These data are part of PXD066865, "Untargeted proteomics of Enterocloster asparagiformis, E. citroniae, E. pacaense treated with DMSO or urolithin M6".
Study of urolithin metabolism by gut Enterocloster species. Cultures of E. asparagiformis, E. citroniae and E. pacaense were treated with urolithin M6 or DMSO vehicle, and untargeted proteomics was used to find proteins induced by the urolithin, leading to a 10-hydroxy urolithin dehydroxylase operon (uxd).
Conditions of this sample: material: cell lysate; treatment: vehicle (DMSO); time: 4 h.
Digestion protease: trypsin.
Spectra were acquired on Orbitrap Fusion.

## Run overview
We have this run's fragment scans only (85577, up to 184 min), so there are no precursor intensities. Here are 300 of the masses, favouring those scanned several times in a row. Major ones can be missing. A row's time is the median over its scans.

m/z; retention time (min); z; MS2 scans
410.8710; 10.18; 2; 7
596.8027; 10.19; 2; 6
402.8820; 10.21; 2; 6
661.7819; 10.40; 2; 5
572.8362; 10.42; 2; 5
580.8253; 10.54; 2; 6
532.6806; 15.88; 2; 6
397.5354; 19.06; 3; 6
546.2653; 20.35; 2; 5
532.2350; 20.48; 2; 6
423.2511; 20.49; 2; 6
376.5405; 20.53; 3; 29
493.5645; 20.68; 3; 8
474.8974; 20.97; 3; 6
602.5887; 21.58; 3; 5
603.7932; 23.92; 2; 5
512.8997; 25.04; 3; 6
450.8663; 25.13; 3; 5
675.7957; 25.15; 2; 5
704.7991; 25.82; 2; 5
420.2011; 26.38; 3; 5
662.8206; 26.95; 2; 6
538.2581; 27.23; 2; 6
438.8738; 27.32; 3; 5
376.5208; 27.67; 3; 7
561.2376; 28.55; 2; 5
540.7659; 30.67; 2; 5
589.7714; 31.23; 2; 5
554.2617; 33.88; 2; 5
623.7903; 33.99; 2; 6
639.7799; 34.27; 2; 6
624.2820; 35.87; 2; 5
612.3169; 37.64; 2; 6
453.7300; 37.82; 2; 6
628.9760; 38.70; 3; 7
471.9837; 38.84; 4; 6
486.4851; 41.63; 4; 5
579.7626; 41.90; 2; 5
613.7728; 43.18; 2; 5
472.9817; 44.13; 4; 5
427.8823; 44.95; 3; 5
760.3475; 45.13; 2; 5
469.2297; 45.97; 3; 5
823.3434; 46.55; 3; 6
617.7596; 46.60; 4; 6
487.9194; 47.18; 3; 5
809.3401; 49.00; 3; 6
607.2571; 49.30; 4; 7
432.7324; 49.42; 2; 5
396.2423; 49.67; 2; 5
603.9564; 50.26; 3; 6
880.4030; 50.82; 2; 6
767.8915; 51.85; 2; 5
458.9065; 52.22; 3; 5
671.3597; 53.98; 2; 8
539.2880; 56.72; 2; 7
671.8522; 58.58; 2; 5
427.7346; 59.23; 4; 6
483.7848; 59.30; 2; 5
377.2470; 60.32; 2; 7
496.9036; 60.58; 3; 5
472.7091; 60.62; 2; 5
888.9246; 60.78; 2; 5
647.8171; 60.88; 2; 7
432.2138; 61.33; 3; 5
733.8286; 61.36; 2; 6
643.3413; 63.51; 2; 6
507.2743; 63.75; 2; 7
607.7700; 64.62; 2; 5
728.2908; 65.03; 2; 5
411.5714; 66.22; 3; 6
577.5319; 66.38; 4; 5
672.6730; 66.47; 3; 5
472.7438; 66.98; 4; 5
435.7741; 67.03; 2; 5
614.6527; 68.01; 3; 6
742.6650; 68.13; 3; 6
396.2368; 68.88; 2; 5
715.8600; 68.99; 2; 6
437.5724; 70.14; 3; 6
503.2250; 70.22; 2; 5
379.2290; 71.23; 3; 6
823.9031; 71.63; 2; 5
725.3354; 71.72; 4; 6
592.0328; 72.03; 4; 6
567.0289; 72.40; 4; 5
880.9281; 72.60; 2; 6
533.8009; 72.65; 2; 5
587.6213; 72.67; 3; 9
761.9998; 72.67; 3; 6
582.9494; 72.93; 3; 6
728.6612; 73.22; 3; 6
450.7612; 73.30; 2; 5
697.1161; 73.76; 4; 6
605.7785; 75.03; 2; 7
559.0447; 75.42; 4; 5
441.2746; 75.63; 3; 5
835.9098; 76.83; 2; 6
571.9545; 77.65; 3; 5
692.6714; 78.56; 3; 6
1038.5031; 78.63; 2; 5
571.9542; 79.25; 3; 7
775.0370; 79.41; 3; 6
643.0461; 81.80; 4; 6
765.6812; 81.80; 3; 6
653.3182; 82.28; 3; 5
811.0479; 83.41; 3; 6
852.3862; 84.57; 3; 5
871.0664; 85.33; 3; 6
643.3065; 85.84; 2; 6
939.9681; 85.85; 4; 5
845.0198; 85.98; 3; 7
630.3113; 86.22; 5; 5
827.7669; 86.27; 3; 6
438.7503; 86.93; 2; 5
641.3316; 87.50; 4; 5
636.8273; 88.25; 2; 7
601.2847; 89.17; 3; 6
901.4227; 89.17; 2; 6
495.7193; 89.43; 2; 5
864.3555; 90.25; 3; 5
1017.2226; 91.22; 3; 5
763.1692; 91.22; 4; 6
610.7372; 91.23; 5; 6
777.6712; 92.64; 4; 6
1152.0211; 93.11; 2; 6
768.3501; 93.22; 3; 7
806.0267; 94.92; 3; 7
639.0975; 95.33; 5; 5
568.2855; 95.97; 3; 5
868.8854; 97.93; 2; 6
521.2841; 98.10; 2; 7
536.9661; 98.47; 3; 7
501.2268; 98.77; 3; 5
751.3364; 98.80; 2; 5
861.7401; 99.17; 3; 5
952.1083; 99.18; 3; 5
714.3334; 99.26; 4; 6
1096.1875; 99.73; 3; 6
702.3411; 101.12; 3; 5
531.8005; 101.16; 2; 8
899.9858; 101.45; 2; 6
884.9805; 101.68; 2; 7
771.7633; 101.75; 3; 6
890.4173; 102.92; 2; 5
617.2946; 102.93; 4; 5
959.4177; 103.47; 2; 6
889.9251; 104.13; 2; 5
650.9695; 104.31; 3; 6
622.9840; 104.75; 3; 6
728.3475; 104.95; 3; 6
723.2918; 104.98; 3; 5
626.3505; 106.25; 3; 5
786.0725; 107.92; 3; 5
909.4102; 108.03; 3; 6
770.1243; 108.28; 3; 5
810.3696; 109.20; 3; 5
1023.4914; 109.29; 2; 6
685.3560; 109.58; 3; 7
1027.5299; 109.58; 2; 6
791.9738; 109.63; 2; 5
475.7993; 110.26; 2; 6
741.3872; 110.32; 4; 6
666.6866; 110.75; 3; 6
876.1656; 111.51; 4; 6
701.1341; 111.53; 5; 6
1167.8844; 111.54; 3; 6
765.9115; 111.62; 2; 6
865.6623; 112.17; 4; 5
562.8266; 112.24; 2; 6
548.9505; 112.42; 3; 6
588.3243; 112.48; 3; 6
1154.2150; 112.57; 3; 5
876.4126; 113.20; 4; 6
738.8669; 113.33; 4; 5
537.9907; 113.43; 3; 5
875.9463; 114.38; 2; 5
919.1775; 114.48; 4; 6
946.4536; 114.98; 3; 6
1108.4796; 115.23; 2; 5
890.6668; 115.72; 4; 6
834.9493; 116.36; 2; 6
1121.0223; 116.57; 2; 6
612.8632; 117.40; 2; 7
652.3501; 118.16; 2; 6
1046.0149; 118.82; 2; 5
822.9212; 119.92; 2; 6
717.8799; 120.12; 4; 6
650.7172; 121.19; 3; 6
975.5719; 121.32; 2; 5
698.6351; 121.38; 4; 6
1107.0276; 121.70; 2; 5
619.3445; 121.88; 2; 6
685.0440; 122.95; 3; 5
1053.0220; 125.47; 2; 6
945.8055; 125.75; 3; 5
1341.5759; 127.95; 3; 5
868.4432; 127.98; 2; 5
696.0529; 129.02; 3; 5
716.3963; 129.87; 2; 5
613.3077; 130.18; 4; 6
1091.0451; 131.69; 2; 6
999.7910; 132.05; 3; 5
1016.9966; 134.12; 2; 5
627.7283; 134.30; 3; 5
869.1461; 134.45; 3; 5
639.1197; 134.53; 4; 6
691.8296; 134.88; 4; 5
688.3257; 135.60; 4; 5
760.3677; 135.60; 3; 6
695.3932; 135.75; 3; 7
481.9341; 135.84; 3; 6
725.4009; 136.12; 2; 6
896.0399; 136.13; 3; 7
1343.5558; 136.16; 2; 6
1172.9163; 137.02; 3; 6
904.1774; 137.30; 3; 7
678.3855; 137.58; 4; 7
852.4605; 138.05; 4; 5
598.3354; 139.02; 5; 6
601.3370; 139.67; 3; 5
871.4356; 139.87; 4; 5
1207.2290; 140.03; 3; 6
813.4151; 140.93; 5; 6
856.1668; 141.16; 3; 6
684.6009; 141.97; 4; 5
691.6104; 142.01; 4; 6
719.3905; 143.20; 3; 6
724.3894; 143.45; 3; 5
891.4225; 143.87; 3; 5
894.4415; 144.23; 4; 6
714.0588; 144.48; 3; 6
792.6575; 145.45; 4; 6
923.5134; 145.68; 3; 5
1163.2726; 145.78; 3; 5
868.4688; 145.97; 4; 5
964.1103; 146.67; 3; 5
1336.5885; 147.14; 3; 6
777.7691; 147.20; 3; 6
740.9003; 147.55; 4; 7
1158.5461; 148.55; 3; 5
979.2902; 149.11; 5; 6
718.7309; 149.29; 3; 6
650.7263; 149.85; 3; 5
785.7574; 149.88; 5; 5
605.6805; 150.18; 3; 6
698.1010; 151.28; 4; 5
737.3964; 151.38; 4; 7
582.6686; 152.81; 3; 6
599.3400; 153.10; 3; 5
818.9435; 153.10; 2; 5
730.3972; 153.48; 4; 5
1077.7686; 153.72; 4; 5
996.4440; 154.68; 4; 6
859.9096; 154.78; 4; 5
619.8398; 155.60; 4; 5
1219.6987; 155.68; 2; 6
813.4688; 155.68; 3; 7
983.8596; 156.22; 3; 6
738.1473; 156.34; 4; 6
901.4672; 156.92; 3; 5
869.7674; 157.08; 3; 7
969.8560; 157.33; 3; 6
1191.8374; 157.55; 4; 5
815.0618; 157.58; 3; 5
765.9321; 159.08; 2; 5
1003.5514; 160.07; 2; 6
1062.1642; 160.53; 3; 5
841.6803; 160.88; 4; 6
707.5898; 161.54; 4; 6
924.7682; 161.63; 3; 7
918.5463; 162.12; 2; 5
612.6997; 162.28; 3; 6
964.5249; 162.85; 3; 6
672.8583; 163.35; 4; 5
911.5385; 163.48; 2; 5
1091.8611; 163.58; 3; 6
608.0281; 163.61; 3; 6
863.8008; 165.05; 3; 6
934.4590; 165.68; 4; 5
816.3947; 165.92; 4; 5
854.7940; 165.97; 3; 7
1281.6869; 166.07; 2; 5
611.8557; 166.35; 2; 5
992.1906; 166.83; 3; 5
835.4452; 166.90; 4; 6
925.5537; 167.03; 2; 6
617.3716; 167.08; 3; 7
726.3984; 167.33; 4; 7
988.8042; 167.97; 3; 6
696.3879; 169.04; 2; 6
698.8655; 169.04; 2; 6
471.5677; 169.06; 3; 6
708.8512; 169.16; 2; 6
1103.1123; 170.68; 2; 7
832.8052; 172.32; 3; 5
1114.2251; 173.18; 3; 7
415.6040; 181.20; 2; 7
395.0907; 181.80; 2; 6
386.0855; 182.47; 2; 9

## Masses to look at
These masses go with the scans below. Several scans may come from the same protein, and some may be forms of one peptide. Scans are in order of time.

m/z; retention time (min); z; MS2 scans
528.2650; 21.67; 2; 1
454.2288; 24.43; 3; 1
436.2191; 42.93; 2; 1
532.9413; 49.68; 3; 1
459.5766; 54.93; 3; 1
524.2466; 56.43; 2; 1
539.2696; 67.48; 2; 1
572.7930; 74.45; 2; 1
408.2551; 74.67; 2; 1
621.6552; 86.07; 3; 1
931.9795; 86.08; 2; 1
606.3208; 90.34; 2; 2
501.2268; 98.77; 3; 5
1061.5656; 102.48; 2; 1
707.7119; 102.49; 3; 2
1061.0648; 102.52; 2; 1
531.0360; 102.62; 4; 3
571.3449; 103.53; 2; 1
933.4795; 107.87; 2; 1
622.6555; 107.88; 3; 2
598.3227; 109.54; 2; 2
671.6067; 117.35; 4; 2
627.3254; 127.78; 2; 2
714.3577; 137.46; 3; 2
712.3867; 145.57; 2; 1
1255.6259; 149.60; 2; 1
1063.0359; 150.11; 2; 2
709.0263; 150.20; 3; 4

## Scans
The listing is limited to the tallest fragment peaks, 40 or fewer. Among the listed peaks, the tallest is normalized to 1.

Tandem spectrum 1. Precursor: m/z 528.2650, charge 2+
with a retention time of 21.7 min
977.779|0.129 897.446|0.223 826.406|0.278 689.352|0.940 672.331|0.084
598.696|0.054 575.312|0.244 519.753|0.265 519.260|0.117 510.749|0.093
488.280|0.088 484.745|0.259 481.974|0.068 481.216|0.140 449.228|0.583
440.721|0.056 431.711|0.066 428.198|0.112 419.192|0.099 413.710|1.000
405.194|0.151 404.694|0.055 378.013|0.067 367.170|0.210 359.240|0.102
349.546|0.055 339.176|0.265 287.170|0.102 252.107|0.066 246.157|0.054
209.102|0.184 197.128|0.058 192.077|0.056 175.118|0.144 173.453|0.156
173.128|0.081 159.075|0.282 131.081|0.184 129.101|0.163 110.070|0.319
Peptide call: SAAHNSELAR
Confidence in the match: near certain
Other possibilities: -
Protein: Acetolactate synthase-1/2/3 large subunit (ABID13_002312, A0AA41FDF1, Enterocloster citroniae)
Fragment ions:
175.118 y1
246.157 y2
359.240 y3
488.280 y4
575.312 y5
689.352 y6
826.406 y7
413.710 y7^2
897.446 y8
449.228 y8^2
484.745 y9^2
159.075 b2
367.170 b4
481.216 b5
672.331 y6-NH3
405.194 y7-NH3^2
131.081 a2
339.176 a4
519.260 precursor-H2O^2
519.753 precursor-NH3^2
209.102 int(AH)
252.107 int(HN)
110.070 immonium H

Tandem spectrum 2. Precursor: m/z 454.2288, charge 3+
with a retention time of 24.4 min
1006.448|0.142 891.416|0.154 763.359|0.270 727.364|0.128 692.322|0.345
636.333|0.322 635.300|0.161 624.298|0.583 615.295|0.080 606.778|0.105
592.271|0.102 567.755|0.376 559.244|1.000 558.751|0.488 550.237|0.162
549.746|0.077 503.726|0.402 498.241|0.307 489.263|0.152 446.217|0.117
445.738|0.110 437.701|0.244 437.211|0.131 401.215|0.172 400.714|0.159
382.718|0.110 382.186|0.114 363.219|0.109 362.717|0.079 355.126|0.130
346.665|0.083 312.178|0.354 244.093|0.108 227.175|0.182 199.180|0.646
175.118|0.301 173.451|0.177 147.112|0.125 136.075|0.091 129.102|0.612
Peptide call: ILQDQAGHGEHR
Confidence in the match: near certain
Other possibilities: -
Protein: a variant or close relative of Acetolactate synthase-1/2/3 large subunit (ABID13_002312, A0AA41FDF1, Enterocloster citroniae)
Fragment ions:
175.118 y1
312.178 y2
498.241 y4
635.300 y5
692.322 y6
346.665 y6^2
763.359 y7
382.186 y7^2
891.416 y8
446.217 y8^2
1006.448 y9
503.726 y9^2
567.755 y10^2
624.298 y11^2
227.175 b2
437.211 y8-H2O^2
437.701 y8-NH3^2
558.751 y10-H2O^2
559.244 y10-NH3^2
615.295 y11-H2O^2
199.180 a2
244.093 int(QD)

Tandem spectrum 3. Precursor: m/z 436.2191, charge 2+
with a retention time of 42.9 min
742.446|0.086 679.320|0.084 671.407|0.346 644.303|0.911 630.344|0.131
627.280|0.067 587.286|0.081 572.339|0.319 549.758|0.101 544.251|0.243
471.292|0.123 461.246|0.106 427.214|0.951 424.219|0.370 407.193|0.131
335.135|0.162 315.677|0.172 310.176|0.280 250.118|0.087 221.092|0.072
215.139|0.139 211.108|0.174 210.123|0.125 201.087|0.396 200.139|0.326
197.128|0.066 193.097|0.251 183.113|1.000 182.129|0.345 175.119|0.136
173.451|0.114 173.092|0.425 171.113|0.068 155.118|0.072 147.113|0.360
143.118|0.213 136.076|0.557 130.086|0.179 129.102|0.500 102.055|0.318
Peptide call: QVGYNYK
Confidence in the match: near certain
Other possibilities: -
Protein: Acetolactate synthase-1/2/3 large subunit (ABID13_002312, A0AA41FDF1, Enterocloster citroniae)
Fragment ions:
147.113 y1
310.176 y2
424.219 y3
587.286 y4
644.303 y5
129.102 y1-H2O
130.086 y1-NH3
407.193 y3-NH3
627.280 y5-NH3
210.123 b2-H2O
211.108 b2-NH3
544.251 b5-H2O
200.139 a2
427.214 precursor-H2O^2
193.097 int(GY-CO)
221.092 int(GY)
335.135 int(GYN)
136.076 immonium Y

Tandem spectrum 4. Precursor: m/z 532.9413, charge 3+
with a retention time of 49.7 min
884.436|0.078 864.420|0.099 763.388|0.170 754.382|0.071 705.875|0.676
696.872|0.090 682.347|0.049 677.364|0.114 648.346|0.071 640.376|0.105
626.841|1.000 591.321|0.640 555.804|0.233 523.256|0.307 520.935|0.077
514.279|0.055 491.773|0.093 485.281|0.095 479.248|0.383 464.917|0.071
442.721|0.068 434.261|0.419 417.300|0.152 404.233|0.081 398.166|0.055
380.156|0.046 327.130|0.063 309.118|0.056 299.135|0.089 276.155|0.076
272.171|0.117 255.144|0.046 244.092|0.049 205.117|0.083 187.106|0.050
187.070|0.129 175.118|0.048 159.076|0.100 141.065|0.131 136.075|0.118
Peptide call: ADGTAAQDARPASLPR
Confidence in the match: near certain
Other possibilities: -
Protein: Pseudouridine synthase (CLOSTASPAR_06033, C0D9T3, [Clostridium] asparagiforme)
Fragment ions:
175.118 y1
272.171 y2
640.376 y6
434.261 y8^2
491.773 y9^2
555.804 y10^2
591.321 y11^2
626.841 y12^2
677.364 y13^2
705.875 y14^2
763.388 y15^2
187.070 b2
244.092 b3
255.144 y2-NH3
696.872 y14-H2O^2
754.382 y15-H2O^2
327.130 b4-H2O
398.166 b5-H2O
159.076 a2

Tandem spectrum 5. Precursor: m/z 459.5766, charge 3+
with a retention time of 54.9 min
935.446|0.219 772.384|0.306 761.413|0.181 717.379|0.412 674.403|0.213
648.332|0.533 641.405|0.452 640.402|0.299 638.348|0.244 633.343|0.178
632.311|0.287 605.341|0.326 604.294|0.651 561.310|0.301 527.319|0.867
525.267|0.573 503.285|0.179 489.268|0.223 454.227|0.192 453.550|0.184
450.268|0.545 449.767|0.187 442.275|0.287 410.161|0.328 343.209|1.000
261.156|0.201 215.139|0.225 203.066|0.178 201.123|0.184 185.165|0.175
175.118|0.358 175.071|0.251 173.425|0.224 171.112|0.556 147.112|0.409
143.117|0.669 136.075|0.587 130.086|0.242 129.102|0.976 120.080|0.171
Peptide call: NKLTGEEYVPAR
Confidence in the match: likely
Other possibilities: -
Protein: inorganic diphosphatase (ABID13_002791, A0A3E2VK64, Enterocloster citroniae), if the peptide is right
Fragment ions:
175.118 y1
343.209 y3
442.275 y4
605.341 y5
772.384 b7
935.446 b8
136.075 immonium Y

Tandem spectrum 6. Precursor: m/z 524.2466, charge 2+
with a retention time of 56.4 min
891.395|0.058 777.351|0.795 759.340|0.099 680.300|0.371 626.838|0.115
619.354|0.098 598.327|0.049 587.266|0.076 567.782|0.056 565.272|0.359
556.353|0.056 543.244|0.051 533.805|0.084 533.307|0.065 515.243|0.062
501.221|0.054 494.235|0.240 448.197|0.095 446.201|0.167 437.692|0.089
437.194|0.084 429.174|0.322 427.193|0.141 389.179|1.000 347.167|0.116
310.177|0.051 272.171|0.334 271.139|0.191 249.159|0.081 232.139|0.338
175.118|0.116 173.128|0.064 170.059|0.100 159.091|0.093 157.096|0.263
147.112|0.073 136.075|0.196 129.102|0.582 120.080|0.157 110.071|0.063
Peptide call: GVNPN(+0.98)AFDGR
Confidence in the match: near certain
Other possibilities: -
Protein: Large ribosomal subunit protein uL5 (rplE, A0A3E2V9M2, Enterocloster citroniae)
Fragment ions:
175.118 y1
232.139 y2
347.167 y3
494.235 y4
565.272 y5
680.300 y6
777.351 y7
389.179 y7^2
891.395 y8
446.201 y8^2
157.096 b2
271.139 b3
759.340 y7-H2O
437.194 y8-H2O^2
437.692 y8-NH3^2
129.102 a2
515.243 precursor-H2O^2
120.080 immonium F

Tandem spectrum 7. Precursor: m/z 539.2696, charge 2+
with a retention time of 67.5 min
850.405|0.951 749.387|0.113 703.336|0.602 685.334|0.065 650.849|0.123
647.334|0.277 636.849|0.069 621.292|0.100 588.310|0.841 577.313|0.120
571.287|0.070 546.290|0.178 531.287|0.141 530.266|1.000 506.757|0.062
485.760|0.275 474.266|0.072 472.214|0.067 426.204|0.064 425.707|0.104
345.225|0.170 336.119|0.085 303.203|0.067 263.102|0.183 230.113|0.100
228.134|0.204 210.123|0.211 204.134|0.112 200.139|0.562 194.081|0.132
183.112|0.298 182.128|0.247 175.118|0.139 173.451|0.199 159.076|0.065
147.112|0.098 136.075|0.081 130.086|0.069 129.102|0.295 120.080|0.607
Peptide call: QVFDGGEGLR
Confidence in the match: near certain
Other possibilities: -
Protein: Acetolactate synthase-1/2/3 large subunit (ABID13_002312, A0AA41FDF1, Enterocloster citroniae)
Fragment ions:
175.118 y1
345.225 y3
474.266 y4
531.287 y5
588.310 y6
703.336 y7
850.405 y8
425.707 y8^2
228.134 b2
571.287 y6-NH3
210.123 b2-H2O
472.214 b4-H2O
200.139 a2
530.266 precursor-H2O^2
263.102 int(FD)
120.080 immonium F

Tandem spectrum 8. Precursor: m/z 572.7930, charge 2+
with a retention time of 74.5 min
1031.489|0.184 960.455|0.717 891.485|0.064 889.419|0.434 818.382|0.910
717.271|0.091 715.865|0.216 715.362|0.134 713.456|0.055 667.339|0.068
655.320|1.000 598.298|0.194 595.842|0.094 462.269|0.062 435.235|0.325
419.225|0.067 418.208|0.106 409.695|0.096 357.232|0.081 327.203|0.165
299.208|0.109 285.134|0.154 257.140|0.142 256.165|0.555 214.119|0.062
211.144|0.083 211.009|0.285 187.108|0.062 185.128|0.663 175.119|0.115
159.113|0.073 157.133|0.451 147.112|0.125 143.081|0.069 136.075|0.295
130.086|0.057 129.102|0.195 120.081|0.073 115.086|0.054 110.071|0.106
Peptide call: LAAAYGYPYR
Confidence in the match: near certain
Other possibilities: -
Protein: Acetolactate synthase-1/2/3 large subunit (ABID13_002312, A0AA41FDF1, Enterocloster citroniae)
Fragment ions:
175.119 y1
435.235 y3
598.298 y4
655.320 y5
818.382 y6
409.695 y6^2
889.419 y7
960.455 y8
1031.489 y9
185.128 b2
256.165 b3
327.203 b4
418.208 y3-NH3
157.133 a2
299.208 a4
115.086 int(AA-CO)
143.081 int(AA)
214.119 int(AAA)
136.075 immonium Y

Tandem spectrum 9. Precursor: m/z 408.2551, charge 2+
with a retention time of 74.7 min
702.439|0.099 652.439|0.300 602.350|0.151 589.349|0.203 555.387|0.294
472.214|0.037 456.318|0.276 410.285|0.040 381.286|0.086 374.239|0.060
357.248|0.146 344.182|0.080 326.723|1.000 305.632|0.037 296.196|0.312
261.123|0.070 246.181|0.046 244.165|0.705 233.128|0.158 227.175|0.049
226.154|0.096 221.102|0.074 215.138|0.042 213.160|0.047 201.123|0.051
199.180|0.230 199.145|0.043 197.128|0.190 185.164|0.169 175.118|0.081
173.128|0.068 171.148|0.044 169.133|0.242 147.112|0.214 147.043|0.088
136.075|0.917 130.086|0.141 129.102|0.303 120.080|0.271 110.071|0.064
Peptide call: YPVVLPK
Confidence in the match: near certain
Other possibilities: -
Protein: Acetolactate synthase-1/2/3 large subunit (ABID13_002312, A0AA41FDF1, Enterocloster citroniae)
Fragment ions:
147.112 y1
244.165 y2
357.248 y3
456.318 y4
555.387 y5
652.439 y6
326.723 y6^2
261.123 b2
129.102 y1-H2O
130.086 y1-NH3
226.154 y2-H2O
233.128 a2
169.133 int(PV-CO)
171.148 int(VV-CO)
185.164 int(VL-CO)
197.128 int(PV)
199.145 int(VV)
213.160 int(VL)
296.196 int(PVV)
136.075 immonium Y

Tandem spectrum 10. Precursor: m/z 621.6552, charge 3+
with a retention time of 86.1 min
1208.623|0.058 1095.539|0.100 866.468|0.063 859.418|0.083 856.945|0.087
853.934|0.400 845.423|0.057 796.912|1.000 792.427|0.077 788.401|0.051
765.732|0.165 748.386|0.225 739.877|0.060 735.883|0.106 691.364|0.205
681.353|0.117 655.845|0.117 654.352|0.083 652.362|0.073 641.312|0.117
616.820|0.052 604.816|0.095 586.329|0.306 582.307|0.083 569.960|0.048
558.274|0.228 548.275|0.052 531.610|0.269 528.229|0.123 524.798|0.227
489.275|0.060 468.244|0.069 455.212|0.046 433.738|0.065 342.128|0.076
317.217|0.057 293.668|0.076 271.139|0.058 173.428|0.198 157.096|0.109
Compared with scan 6, the neutral mass is about 815.47 Da heavier. Shared peaks include scan 6's b2 and b3. Shifted by that mass, divided by the ion's charge: scan 6's y7^2 to 796.912 (y15^2 here), y8^2 to 853.934 (y16^2 here).
Peptide call: GVNPNAFDGRGNYALGIK
Confidence in the match: very likely
Other possibilities: -
Protein: Large ribosomal subunit protein uL5 (rplE, A0A3E2V9M2, Enterocloster citroniae)
Fragment ions:
317.217 y3
524.798 y10^2
582.307 y11^2
655.845 y12^2
691.364 y13^2
748.386 y14^2
796.912 y15^2
531.610 y15^3
853.934 y16^2
157.096 b2
271.139 b3
739.877 y14-NH3^2
788.401 y15-NH3^2
845.423 y16-NH3^2

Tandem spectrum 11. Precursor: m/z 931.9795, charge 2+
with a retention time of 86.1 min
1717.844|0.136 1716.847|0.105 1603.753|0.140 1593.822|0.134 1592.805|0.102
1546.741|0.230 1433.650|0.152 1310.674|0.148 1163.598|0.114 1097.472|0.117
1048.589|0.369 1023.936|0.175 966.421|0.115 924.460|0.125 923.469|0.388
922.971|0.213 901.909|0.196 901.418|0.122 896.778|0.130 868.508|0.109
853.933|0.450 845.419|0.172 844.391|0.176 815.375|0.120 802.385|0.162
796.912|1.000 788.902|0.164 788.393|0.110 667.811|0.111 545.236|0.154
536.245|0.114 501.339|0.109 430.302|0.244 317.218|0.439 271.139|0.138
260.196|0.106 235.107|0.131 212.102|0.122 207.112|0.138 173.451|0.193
The same neutral mass as scan 10, at another charge and at about the same time. Recurring here: that scan's b3, y3, y15^2 and y16^2.
Peptide call: GVNPNAFDGRGNYALGIK
Confidence in the match: near certain
Other possibilities: -
Protein: Large ribosomal subunit protein uL5 (rplE, A0A3E2V9M2, Enterocloster citroniae)
Fragment ions:
260.196 y2
317.218 y3
430.302 y4
501.339 y5
1048.589 y10
1163.598 y11
1310.674 y12
1592.805 y15
796.912 y15^2
853.933 y16^2
271.139 b3
815.375 b8
1433.650 b14
1546.741 b15
1603.753 b16
802.385 b16^2
1716.847 b17
788.393 y15-NH3^2
845.419 y16-NH3^2
536.245 b6-NH3
922.971 precursor-H2O^2
923.469 precursor-NH3^2
207.112 int(YA-CO)
212.102 int(NP)
235.107 int(YA)
545.236 int(PNAFD)
788.902 y15-NH3^2 isotope
1717.844 b17 isotope

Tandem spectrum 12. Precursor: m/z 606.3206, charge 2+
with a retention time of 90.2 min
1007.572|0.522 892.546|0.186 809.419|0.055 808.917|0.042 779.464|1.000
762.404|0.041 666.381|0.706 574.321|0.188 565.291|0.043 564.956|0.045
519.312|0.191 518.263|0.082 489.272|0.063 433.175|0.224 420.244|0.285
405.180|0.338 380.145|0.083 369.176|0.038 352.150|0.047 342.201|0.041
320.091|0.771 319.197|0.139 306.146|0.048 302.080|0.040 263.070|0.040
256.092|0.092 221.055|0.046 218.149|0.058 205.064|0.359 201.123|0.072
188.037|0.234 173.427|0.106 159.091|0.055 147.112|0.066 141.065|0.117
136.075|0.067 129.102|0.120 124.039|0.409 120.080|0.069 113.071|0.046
Peptide call: GM(+15.99)DIIFVTTAK
Confidence in the match: near certain
Other possibilities: -
Protein: Large ribosomal subunit protein uL5 (rplE, A0A3E2V9M2, Enterocloster citroniae)
Fragment ions:
147.112 y1
218.149 y2
319.197 y3
420.244 y4
519.312 y5
666.381 y6
779.464 y7
892.546 y8
1007.572 y9
205.064 b2
320.091 b3
433.175 b4
129.102 y1-H2O
201.123 y2-NH3
141.065 b2-CH4SO
256.092 b3-CH4SO
302.080 b3-H2O
369.176 b4-CH4SO
405.180 a4
574.321 precursor-CH4SO^2
263.070 int(M(+15.99)D)
342.201 int(DII)
489.272 int(DIIF)
120.080 immonium F

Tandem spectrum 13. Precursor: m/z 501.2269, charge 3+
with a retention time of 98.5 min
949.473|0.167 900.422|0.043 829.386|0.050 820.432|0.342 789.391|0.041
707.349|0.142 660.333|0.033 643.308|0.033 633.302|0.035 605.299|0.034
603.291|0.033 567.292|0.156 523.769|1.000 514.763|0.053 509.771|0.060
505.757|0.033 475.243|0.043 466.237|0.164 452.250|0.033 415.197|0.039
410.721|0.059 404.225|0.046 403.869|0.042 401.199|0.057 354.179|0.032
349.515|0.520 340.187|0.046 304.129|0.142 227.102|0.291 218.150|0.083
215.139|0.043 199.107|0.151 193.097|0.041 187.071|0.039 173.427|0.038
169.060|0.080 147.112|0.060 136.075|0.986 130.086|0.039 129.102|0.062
Peptide call: unknown

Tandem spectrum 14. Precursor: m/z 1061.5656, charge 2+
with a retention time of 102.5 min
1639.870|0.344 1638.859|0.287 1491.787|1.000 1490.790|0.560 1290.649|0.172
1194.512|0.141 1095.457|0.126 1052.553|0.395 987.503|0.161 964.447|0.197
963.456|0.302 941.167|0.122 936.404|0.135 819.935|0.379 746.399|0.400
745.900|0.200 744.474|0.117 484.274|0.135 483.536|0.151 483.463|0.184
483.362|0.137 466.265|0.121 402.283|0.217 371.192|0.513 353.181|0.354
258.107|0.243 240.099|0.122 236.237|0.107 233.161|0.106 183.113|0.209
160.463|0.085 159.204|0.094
Peptide call: EQLIFPEIEYDKVDKVR with an M+1 precursor
Confidence in the match: very likely
Other possibilities: -
Protein: Large ribosomal subunit protein uL5 (rplE, A0A3E2V9M2, Enterocloster citroniae)
Fragment ions:
402.283 y3
744.474 y6
1490.790 y12
745.900 y12^2
258.107 b2
371.192 b3
484.274 b4
240.099 b2-H2O
353.181 b3-H2O
466.265 b4-H2O
1052.553 precursor-NH3^2
746.399 y12^2 isotope
1491.787 y12 isotope

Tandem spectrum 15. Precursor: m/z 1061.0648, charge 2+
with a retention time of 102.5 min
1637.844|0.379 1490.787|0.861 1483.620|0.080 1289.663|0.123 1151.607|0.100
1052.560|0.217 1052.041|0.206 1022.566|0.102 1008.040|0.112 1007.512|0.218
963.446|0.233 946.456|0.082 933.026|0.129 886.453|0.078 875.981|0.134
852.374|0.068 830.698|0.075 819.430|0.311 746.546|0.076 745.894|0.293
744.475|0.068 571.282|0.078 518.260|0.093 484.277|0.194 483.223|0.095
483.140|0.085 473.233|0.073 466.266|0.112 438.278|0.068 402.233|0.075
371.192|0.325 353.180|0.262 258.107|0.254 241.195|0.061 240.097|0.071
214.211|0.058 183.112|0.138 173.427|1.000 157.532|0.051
Peptide call: EQLIFPEIEYDKVDKVR
Confidence in the match: very likely
Other possibilities: -
Protein: Large ribosomal subunit protein uL5 (rplE, A0A3E2V9M2, Enterocloster citroniae)
Fragment ions:
744.475 y6
1022.566 y8
1151.607 y9
1490.787 y12
745.894 y12^2
1637.844 y13
819.430 y13^2
875.981 y14^2
258.107 b2
371.192 b3
484.277 b4
240.097 b2-H2O
353.180 b3-H2O
466.266 b4-H2O
1052.041 precursor-H2O^2
1052.560 precursor-NH3^2

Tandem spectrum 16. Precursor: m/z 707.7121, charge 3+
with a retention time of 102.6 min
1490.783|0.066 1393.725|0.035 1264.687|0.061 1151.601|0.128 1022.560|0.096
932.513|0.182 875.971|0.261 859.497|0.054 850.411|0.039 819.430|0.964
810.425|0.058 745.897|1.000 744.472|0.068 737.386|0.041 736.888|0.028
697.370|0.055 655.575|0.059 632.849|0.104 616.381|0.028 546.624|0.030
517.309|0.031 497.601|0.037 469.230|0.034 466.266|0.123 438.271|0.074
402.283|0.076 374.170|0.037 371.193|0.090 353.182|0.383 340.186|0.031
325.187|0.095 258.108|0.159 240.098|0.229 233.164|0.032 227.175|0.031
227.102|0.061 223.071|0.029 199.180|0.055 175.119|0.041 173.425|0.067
The same neutral mass as scan 15, in a different charge state and at about the same time. The peaks in common include scan 15's b3, y6, y8, y9, y12, y12^2, y13^2 and y14^2.
Peptide call: EQLIFPEIEYDKVDKVR
Confidence in the match: near certain
Other possibilities: -
Protein: Large ribosomal subunit protein uL5 (rplE, A0A3E2V9M2, Enterocloster citroniae)
Fragment ions:
175.119 y1
402.283 y3
517.309 y4
616.381 y5
744.472 y6
859.497 y7
1022.560 y8
1151.601 y9
1264.687 y10
632.849 y10^2
1393.725 y11
697.370 y11^2
1490.783 y12
745.897 y12^2
819.430 y13^2
875.971 y14^2
932.513 y15^2
258.108 b2
371.193 b3
736.888 y12-H2O^2
737.386 y12-NH3^2
810.425 y13-H2O^2
240.098 b2-H2O
353.182 b3-H2O
466.266 b4-H2O
199.180 int(LI-CO)
227.102 int(PE)
227.175 int(LI)
340.186 int(PEI)
374.170 int(FPE)
469.230 int(PEIE)

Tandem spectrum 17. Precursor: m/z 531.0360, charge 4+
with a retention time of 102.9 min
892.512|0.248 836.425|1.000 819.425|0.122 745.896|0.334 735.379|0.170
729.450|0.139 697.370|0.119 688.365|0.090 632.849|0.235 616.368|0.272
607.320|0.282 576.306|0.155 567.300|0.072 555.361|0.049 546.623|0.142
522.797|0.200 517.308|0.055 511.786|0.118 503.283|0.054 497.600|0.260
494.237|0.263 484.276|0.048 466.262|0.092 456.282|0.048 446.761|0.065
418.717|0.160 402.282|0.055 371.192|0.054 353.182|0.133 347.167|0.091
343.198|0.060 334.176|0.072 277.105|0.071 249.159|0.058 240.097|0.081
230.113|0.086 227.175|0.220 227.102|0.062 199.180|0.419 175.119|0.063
The same neutral mass as scan 15, in a different charge state and at about the same time. The peaks in common include scan 15's b3, b4, y12^2 and y13^2.
Peptide call: EQLIFPEIEYDKVDKVR
Confidence in the match: near certain
Other possibilities: -
Protein: Large ribosomal subunit protein uL5 (rplE, A0A3E2V9M2, Enterocloster citroniae)
Fragment ions:
175.119 y1
402.282 y3
517.308 y4
511.786 y8^2
576.306 y9^2
632.849 y10^2
697.370 y11^2
745.896 y12^2
497.600 y12^3
819.425 y13^2
546.623 y13^3
371.192 b3
484.276 b4
567.300 y9-H2O^2
688.365 y11-H2O^2
240.097 b2-H2O
353.182 b3-H2O
466.262 b4-H2O
230.113 a2
343.198 a3
227.102 int(PE)
Likely co-fragmented peptide: LITQLFGDR [z=2] - b2 227.175, y3 347.167, b4 456.282, y4 494.237, y5 607.320, y6 735.379, y7 836.425

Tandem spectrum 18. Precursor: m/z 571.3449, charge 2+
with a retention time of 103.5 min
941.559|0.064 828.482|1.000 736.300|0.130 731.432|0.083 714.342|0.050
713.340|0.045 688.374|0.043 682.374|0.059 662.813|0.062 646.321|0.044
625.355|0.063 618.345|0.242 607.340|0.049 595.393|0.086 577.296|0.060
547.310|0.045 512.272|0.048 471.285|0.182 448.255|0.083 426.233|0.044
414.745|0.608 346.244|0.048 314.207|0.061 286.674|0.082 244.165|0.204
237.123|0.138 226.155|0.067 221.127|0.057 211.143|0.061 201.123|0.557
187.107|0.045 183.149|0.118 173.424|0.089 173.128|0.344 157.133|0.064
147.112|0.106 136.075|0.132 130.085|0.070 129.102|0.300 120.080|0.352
Peptide call: SLIPIAETIGK
Confidence in the match: near certain
Other possibilities: -
Protein: YheO-like protein (CLOSTASPAR_00521, C0CU72, [Clostridium] asparagiforme)
Fragment ions:
147.112 y1
547.310 y5
618.345 y6
731.432 y7
828.482 y8
414.745 y8^2
941.559 y9
471.285 y9^2
201.123 b2
314.207 b3
129.102 y1-H2O
130.085 y1-NH3
187.107 y2-NH3
173.128 a2
183.149 int(IP-CO)
211.143 int(IP)
512.272 int(PIAET)
625.355 int(PIAETI)

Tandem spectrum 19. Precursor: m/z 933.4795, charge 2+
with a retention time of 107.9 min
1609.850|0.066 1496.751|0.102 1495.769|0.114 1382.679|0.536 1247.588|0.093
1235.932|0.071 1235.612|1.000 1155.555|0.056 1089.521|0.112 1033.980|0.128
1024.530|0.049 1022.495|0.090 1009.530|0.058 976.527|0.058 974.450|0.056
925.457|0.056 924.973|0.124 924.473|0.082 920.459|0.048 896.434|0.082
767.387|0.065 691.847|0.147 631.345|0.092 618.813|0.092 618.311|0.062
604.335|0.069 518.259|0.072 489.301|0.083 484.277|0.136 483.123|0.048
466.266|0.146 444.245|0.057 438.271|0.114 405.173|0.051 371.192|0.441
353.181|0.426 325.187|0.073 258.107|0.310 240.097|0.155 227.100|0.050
Against scan 16, this peptide measures about 255.17 Da lighter. The peaks in common include that scan's b2 and b3. Shifted by that mass: scan 16's y6 to 489.301 (y4 here), y7 to 604.335 (y5 here), y8 to 767.387 (y6 here), y9 to 896.434 (y7 here), y10 to 1009.530 (y8 here).
Peptide call: EQLIFPEIEYDKVDK
Confidence in the match: near certain
Other possibilities: -
Protein: Large ribosomal subunit protein uL5 (rplE, A0A3E2V9M2, Enterocloster citroniae)
Fragment ions:
489.301 y4
604.335 y5
767.387 y6
896.434 y7
1009.530 y8
1235.612 y10
618.311 y10^2
1382.679 y11
691.847 y11^2
1495.769 y12
258.107 b2
371.192 b3
484.277 b4
631.345 b5
240.097 b2-H2O
353.181 b3-H2O
466.266 b4-H2O
924.473 precursor-H2O^2
924.973 precursor-NH3^2
618.813 y10^2 isotope

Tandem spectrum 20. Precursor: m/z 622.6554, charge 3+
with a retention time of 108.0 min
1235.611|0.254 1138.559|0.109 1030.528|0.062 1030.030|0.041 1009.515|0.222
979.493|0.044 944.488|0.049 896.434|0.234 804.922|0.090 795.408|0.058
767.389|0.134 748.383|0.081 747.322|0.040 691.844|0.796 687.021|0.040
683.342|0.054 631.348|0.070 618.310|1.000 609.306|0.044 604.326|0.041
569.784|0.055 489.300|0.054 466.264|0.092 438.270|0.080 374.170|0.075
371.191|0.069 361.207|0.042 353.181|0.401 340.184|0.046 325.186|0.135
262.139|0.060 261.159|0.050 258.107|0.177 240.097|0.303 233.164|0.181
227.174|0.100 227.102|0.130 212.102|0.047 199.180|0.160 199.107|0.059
Same neutral mass as scan 19, at another charge and at about the same time. Recurring here: scan 19's y4, y5, y6, y7, y8, y10, y10^2 and y11^2.
Peptide call: EQLIFPEIEYDKVDK
Confidence in the match: near certain
Other possibilities: -
Protein: Large ribosomal subunit protein uL5 (rplE, A0A3E2V9M2, Enterocloster citroniae)
Fragment ions:
262.139 y2
361.207 y3
489.300 y4
604.326 y5
767.389 y6
896.434 y7
1009.515 y8
1138.559 y9
569.784 y9^2
1235.611 y10
618.310 y10^2
691.844 y11^2
748.383 y12^2
804.922 y13^2
258.107 b2
371.191 b3
631.348 b5
609.306 y10-H2O^2
240.097 b2-H2O
353.181 b3-H2O
466.264 b4-H2O
199.107 int(PE-CO)
199.180 int(LI-CO)
227.102 int(PE)
227.174 int(LI)
233.164 int(IF-CO)
261.159 int(IF)
340.184 int(PEI)
374.170 int(FPE)
747.322 int(PEIEYD)

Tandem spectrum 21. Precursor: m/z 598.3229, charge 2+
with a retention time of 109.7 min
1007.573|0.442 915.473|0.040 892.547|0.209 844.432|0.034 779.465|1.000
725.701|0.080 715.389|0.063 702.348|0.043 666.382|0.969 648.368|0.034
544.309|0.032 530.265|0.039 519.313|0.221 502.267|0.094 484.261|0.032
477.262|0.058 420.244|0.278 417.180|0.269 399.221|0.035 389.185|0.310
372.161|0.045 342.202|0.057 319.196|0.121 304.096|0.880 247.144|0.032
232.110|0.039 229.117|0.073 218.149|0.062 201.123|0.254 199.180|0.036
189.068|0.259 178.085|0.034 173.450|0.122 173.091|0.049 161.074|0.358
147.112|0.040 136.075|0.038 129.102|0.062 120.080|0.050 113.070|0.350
Compared with scan 12, this peptide measures about 16.00 Da lighter. Shared peaks include that scan's y2, y3, y4, y5, y6, y7, y8 and y9. Shifted by that mass: that scan's b2 to 189.068, b3 to 304.096, b4 to 417.180.
Peptide call: GMDIIFVTTAK
Confidence in the match: near certain
Other possibilities: -
Protein: Large ribosomal subunit protein uL5 (rplE, A0A3E2V9M2, Enterocloster citroniae)
Fragment ions:
147.112 y1
218.149 y2
319.196 y3
420.244 y4
519.313 y5
666.382 y6
779.465 y7
892.547 y8
1007.573 y9
189.068 b2
304.096 b3
417.180 b4
530.265 b5
129.102 y1-H2O
201.123 y2-NH3
648.368 y6-H2O
161.074 a2
389.185 a4
502.267 a5
173.091 int(TA)
229.117 int(DI)
247.144 int(FV)
342.202 int(DII)
120.080 immonium F

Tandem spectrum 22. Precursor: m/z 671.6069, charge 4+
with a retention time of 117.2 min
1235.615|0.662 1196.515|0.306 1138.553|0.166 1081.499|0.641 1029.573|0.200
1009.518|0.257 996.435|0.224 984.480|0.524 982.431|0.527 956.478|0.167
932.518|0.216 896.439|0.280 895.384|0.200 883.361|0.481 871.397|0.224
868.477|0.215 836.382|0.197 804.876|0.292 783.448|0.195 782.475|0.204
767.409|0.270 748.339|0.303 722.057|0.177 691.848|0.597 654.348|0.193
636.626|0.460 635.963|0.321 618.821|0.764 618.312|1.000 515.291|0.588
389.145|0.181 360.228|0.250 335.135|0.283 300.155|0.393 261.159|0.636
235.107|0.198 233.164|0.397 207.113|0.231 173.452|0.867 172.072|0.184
Peptide call: GNYALGIKEQLIFPEIEYDKVDK with an M+1 precursor
Confidence in the match: very likely
Other possibilities: -
Protein: Large ribosomal subunit protein uL5 (rplE, A0A3E2V9M2, Enterocloster citroniae)
Fragment ions:
896.439 y7
1009.518 y8
1138.553 y9
1235.615 y10
618.312 y10^2
691.848 y11^2
722.057 y18^3
172.072 b2
335.135 b3
389.145 b4-NH3

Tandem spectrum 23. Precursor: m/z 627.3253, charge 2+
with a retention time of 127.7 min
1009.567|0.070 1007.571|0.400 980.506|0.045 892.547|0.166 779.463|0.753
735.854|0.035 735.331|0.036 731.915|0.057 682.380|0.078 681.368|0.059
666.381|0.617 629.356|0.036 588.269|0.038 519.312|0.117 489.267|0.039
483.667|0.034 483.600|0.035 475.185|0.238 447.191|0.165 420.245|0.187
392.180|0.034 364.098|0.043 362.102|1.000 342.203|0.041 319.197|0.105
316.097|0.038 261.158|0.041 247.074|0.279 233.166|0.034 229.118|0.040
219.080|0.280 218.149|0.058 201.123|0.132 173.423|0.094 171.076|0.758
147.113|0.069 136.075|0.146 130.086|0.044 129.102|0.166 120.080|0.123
Compared with scan 12, this peptide measures about 42.01 Da heavier. Shared peaks include scan 12's y2, y3, y4, y5, y6, y7, y8 and y9. Moved by the same mass: that scan's b2 to 247.074, b3 to 362.102, b4 to 475.185.
Peptide call: (+42.01)-GM(+15.99)DIIFVTTAK
Confidence in the match: very likely
Other possibilities: -
Protein: Large ribosomal subunit protein uL5 (rplE, A0A3E2V9M2, Enterocloster citroniae)
Fragment ions:
147.113 y1
218.149 y2
319.197 y3
420.245 y4
519.312 y5
666.381 y6
779.463 y7
892.547 y8
1007.571 y9
247.074 b2
362.102 b3
475.185 b4
588.269 b5
735.331 b6
129.102 y1-H2O
130.086 y1-NH3
201.123 y2-NH3
219.080 a2
447.191 a4
229.118 int(DI)
233.166 int(IF-CO)
261.158 int(IF)
342.203 int(DII)
489.267 int(DIIF)
120.080 immonium F

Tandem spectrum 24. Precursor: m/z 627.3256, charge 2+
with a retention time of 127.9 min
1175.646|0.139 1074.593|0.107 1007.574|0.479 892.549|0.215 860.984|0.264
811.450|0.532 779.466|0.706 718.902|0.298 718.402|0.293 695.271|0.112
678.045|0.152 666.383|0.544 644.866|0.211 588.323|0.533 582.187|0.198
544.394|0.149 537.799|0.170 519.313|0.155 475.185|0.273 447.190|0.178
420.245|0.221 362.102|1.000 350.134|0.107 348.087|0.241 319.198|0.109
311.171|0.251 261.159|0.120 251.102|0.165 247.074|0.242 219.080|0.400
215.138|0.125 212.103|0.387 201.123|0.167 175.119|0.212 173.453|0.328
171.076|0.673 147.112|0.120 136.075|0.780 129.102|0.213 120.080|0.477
The same precursor as scan 23 and at about the same time. Shared peaks include scan 23's y1, y3, y4, y5, y6, y7, y8 and y9.
Peptide call: (+42.01)-GM(+15.99)DIIFVTTAK
Confidence in the match: very likely
Other possibilities: -
Protein: Large ribosomal subunit protein uL5 (rplE, A0A3E2V9M2, Enterocloster citroniae)
Fragment ions:
147.112 y1
319.198 y3
420.245 y4
519.313 y5
666.383 y6
779.466 y7
892.549 y8
1007.574 y9
247.074 b2
362.102 b3
475.185 b4
129.102 y1-H2O
201.123 y2-NH3
219.080 a2
447.190 a4
261.159 int(IF)
120.080 immonium F

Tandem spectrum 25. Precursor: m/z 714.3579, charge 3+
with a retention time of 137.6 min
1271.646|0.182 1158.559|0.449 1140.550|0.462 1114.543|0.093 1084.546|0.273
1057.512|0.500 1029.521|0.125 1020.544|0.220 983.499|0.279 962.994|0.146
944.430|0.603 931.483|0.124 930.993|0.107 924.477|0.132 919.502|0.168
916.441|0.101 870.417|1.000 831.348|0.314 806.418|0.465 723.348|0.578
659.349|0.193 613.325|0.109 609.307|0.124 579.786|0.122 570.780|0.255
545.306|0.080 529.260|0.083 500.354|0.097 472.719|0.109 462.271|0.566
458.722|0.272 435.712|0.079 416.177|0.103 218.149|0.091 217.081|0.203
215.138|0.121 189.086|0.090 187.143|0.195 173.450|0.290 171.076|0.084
Peptide call: TDEEARELLTLFNM(+15.99)PFAK
Confidence in the match: near certain
Other possibilities: -
Protein: Large ribosomal subunit protein uL5 (rplE, A0A3E2V9M2, Enterocloster citroniae)
Fragment ions:
218.149 y2
462.271 y4
609.307 y5
723.348 y6
870.417 y7
435.712 y7^2
983.499 y8
1084.546 y9
962.994 y16^2
217.081 b2
831.348 b7
416.177 b7^2
944.430 b8
472.719 b8^2
1057.512 b9
529.260 b9^2
1158.559 b10
579.786 b10^2
1271.646 b11
545.306 y5-CH4SO
659.349 y6-CH4SO
806.418 y7-CH4SO
919.502 y8-CH4SO
1020.544 y9-CH4SO
930.993 y16-CH4SO^2
1140.550 b10-H2O
570.780 b10-H2O^2
189.086 a2
916.441 a8
1029.521 a9
187.143 int(LT-CO)
215.138 int(LT)

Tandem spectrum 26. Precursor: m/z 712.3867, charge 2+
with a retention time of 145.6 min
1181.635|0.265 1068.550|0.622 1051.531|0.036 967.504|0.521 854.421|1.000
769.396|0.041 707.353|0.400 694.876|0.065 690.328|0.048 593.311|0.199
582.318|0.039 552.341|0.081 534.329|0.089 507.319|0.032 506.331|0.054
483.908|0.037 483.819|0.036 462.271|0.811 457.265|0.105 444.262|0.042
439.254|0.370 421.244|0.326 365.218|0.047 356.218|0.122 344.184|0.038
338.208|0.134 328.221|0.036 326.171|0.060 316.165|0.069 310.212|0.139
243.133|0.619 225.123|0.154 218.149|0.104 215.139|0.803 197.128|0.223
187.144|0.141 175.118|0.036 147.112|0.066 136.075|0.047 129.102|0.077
Peptide call: ELLTLFNMPFAK
Confidence in the match: near certain
Other possibilities: -
Protein: Large ribosomal subunit protein uL5 (rplE, A0A3E2V9M2, Enterocloster citroniae)
Fragment ions:
147.112 y1
218.149 y2
365.218 y3
462.271 y4
593.311 y5
707.353 y6
854.421 y7
967.504 y8
1068.550 y9
1181.635 y10
243.133 b2
356.218 b3
457.265 b4
129.102 y1-H2O
444.262 y4-H2O
690.328 y6-NH3
1051.531 y9-NH3
582.318 y10-H2O^2
225.123 b2-H2O
338.208 b3-H2O
439.254 b4-H2O
552.341 b5-H2O
215.139 a2
328.221 a3
316.165 int(PFA)

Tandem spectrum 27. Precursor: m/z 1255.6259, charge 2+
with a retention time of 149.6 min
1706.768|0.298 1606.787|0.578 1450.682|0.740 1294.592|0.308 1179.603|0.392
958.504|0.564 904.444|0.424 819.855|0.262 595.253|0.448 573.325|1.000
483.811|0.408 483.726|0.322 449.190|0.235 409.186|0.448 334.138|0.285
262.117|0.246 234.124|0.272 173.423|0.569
Peptide call: NFFGEPLVGVGVDSGDLSFPSLEK
Confidence in the match: very likely
Other possibilities: -
Protein: Acetolactate synthase-1/2/3 large subunit (ABID13_002312, A0AA41FDF1, Enterocloster citroniae)
Fragment ions:
573.325 y5
1179.603 y11
1294.592 y12
1450.682 y14
1606.787 y16
958.504 y19^2
262.117 b2
409.186 b3
595.253 b5
904.444 b8
449.190 b4-NH3
234.124 a2
334.138 int(FGE)

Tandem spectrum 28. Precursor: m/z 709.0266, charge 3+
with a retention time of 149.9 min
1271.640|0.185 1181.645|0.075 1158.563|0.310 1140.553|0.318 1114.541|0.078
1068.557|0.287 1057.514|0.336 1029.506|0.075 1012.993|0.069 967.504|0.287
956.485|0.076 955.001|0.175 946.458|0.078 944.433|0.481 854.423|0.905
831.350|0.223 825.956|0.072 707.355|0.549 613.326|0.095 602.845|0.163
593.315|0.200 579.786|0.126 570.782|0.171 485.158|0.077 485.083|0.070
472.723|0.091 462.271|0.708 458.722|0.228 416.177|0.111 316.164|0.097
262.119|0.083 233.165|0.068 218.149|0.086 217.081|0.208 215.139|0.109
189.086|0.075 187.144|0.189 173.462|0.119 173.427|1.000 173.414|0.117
Compared with scan 25, this peptide measures about 15.99 Da lighter. Shared peaks include that scan's b8, b8^2, b9, b10, b10^2, b11, y2 and y4. Moved by the same mass: scan 25's y5 to 593.315, y6 to 707.355, y7 to 854.423, y8 to 967.504, y9 to 1068.557.
Peptide call: TDEEARELLTLFNMPFAK
Confidence in the match: near certain
Other possibilities: -
Protein: Large ribosomal subunit protein uL5 (rplE, A0A3E2V9M2, Enterocloster citroniae)
Fragment ions:
218.149 y2
462.271 y4
593.315 y5
707.355 y6
854.423 y7
967.504 y8
1068.557 y9
1181.645 y10
825.956 y14^2
955.001 y16^2
217.081 b2
831.350 b7
416.177 b7^2
944.433 b8
472.723 b8^2
1057.514 b9
1158.563 b10
579.786 b10^2
1271.640 b11
1140.553 b10-H2O
570.782 b10-H2O^2
189.086 a2
187.144 int(LT-CO)
215.139 int(LT)
262.119 int(FN)
316.164 int(PFA)

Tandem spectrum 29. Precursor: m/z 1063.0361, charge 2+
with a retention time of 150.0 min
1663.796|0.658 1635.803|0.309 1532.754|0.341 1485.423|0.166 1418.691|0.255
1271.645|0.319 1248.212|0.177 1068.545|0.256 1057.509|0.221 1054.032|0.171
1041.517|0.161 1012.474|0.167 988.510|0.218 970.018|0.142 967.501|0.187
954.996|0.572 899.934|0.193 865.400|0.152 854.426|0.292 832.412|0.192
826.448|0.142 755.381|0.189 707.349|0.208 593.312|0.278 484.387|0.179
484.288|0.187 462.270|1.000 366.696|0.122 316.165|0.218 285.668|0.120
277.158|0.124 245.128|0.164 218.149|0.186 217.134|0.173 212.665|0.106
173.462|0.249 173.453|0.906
Same neutral mass as scan 28, in a different charge state and at about the same time. Shared peaks include that scan's y2, y4, y5, y6, y7, y8, y9 and y16^2.
Peptide call: TDEEARELLTLFNMPFAK
Confidence in the match: very likely
Other possibilities: -
Protein: Large ribosomal subunit protein uL5 (rplE, A0A3E2V9M2, Enterocloster citroniae)
Fragment ions:
218.149 y2
462.270 y4
593.312 y5
707.349 y6
854.426 y7
967.501 y8
1068.545 y9
954.996 y16^2
1057.509 b9
1271.645 b11
1418.691 b12
1532.754 b13
1663.796 b14
832.412 b14^2
1635.803 a14
1054.032 precursor-H2O^2
217.134 int(PF-CO)
245.128 int(PF)
316.165 int(PFA)

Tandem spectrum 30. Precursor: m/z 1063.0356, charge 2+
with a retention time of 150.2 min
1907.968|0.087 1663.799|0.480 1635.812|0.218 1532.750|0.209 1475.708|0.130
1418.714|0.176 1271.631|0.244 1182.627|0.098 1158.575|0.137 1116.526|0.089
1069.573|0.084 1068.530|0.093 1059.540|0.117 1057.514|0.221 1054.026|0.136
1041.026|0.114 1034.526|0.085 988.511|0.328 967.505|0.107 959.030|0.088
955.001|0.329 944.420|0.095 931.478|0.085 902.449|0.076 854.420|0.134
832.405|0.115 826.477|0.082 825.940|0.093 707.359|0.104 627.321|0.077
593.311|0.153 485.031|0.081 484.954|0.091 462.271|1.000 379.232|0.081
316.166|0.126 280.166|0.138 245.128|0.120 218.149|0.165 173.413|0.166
Same precursor as scan 29 and at about the same time. Shared peaks include scan 29's b14^2, y2, y4, y5, y6, y7, y8 and y16^2.
Peptide call: TDEEARELLTLFNMPFAK
Confidence in the match: near certain
Other possibilities: -
Protein: Large ribosomal subunit protein uL5 (rplE, A0A3E2V9M2, Enterocloster citroniae)
Fragment ions:
218.149 y2
462.271 y4
593.311 y5
707.359 y6
854.420 y7
967.505 y8
825.940 y14^2
955.001 y16^2
944.420 b8
1057.514 b9
1158.575 b10
1271.631 b11
1418.714 b12
1532.750 b13
1663.799 b14
832.405 b14^2
627.321 b11-H2O^2
1635.812 a14
1054.026 precursor-H2O^2
245.128 int(PF)
316.166 int(PFA)

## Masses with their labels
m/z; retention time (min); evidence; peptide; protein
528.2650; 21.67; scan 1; SAAHNSELAR; Acetolactate synthase-1/2/3 large subunit (A0AA41FDF1)
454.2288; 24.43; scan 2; ILQDQAGHGEHR; a variant or close relative of Acetolactate synthase-1/2/3 large subunit (A0AA41FDF1)
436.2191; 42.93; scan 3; QVGYNYK; Acetolactate synthase-1/2/3 large subunit (A0AA41FDF1)
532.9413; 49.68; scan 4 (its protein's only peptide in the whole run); ADGTAAQDARPASLPR; Pseudouridine synthase (C0D9T3) (rests on one peptide)
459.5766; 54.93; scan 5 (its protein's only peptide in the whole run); NKLTGEEYVPAR (uncertain); inorganic diphosphatase (A0A3E2VK64), if the peptide is right (rests on one peptide)
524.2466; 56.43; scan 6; GVNPN(+0.98)AFDGR; rplE
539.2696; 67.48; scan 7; QVFDGGEGLR; Acetolactate synthase-1/2/3 large subunit (A0AA41FDF1)
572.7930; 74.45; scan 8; LAAAYGYPYR; Acetolactate synthase-1/2/3 large subunit (A0AA41FDF1)
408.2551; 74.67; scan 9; YPVVLPK; Acetolactate synthase-1/2/3 large subunit (A0AA41FDF1)
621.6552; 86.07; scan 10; GVNPNAFDGRGNYALGIK; rplE
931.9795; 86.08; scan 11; GVNPNAFDGRGNYALGIK; rplE
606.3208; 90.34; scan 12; GM(+15.99)DIIFVTTAK; rplE
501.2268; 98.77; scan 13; unknown; -
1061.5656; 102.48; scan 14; EQLIFPEIEYDKVDKVR with an M+1 precursor; rplE
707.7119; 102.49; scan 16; EQLIFPEIEYDKVDKVR; rplE
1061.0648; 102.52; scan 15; EQLIFPEIEYDKVDKVR; rplE
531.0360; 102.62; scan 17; EQLIFPEIEYDKVDKVR; rplE
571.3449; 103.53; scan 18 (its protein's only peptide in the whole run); SLIPIAETIGK; YheO-like protein (C0CU72) (rests on one peptide)
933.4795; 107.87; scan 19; EQLIFPEIEYDKVDK; rplE
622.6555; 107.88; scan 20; EQLIFPEIEYDKVDK; rplE
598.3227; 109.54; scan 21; GMDIIFVTTAK; rplE
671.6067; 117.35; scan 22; GNYALGIKEQLIFPEIEYDKVDK with an M+1 precursor; rplE
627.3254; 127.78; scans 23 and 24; (+42.01)-GM(+15.99)DIIFVTTAK; rplE
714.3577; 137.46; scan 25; TDEEARELLTLFNM(+15.99)PFAK; rplE
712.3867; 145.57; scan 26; ELLTLFNMPFAK; rplE
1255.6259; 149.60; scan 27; NFFGEPLVGVGVDSGDLSFPSLEK; Acetolactate synthase-1/2/3 large subunit (A0AA41FDF1)
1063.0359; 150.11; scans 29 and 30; TDEEARELLTLFNMPFAK; rplE
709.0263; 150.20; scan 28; TDEEARELLTLFNMPFAK; rplE

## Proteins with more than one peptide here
- Scans 1, 2, 3, 7, 8, 9 and 27: 7 peptides of Acetolactate synthase-1/2/3 large subunit (ABID13_002312, A0AA41FDF1, Enterocloster citroniae) or of its close relatives.
- Scans 6, 10, 11, 12, 14, 15, 16, 17, 19, 20, 21, 22, 23, 24, 25, 26, 28, 29 and 30: 8 peptides of Large ribosomal subunit protein uL5 (rplE, A0A3E2V9M2, Enterocloster citroniae). These scans cover residues 116-179 of its 179 residues.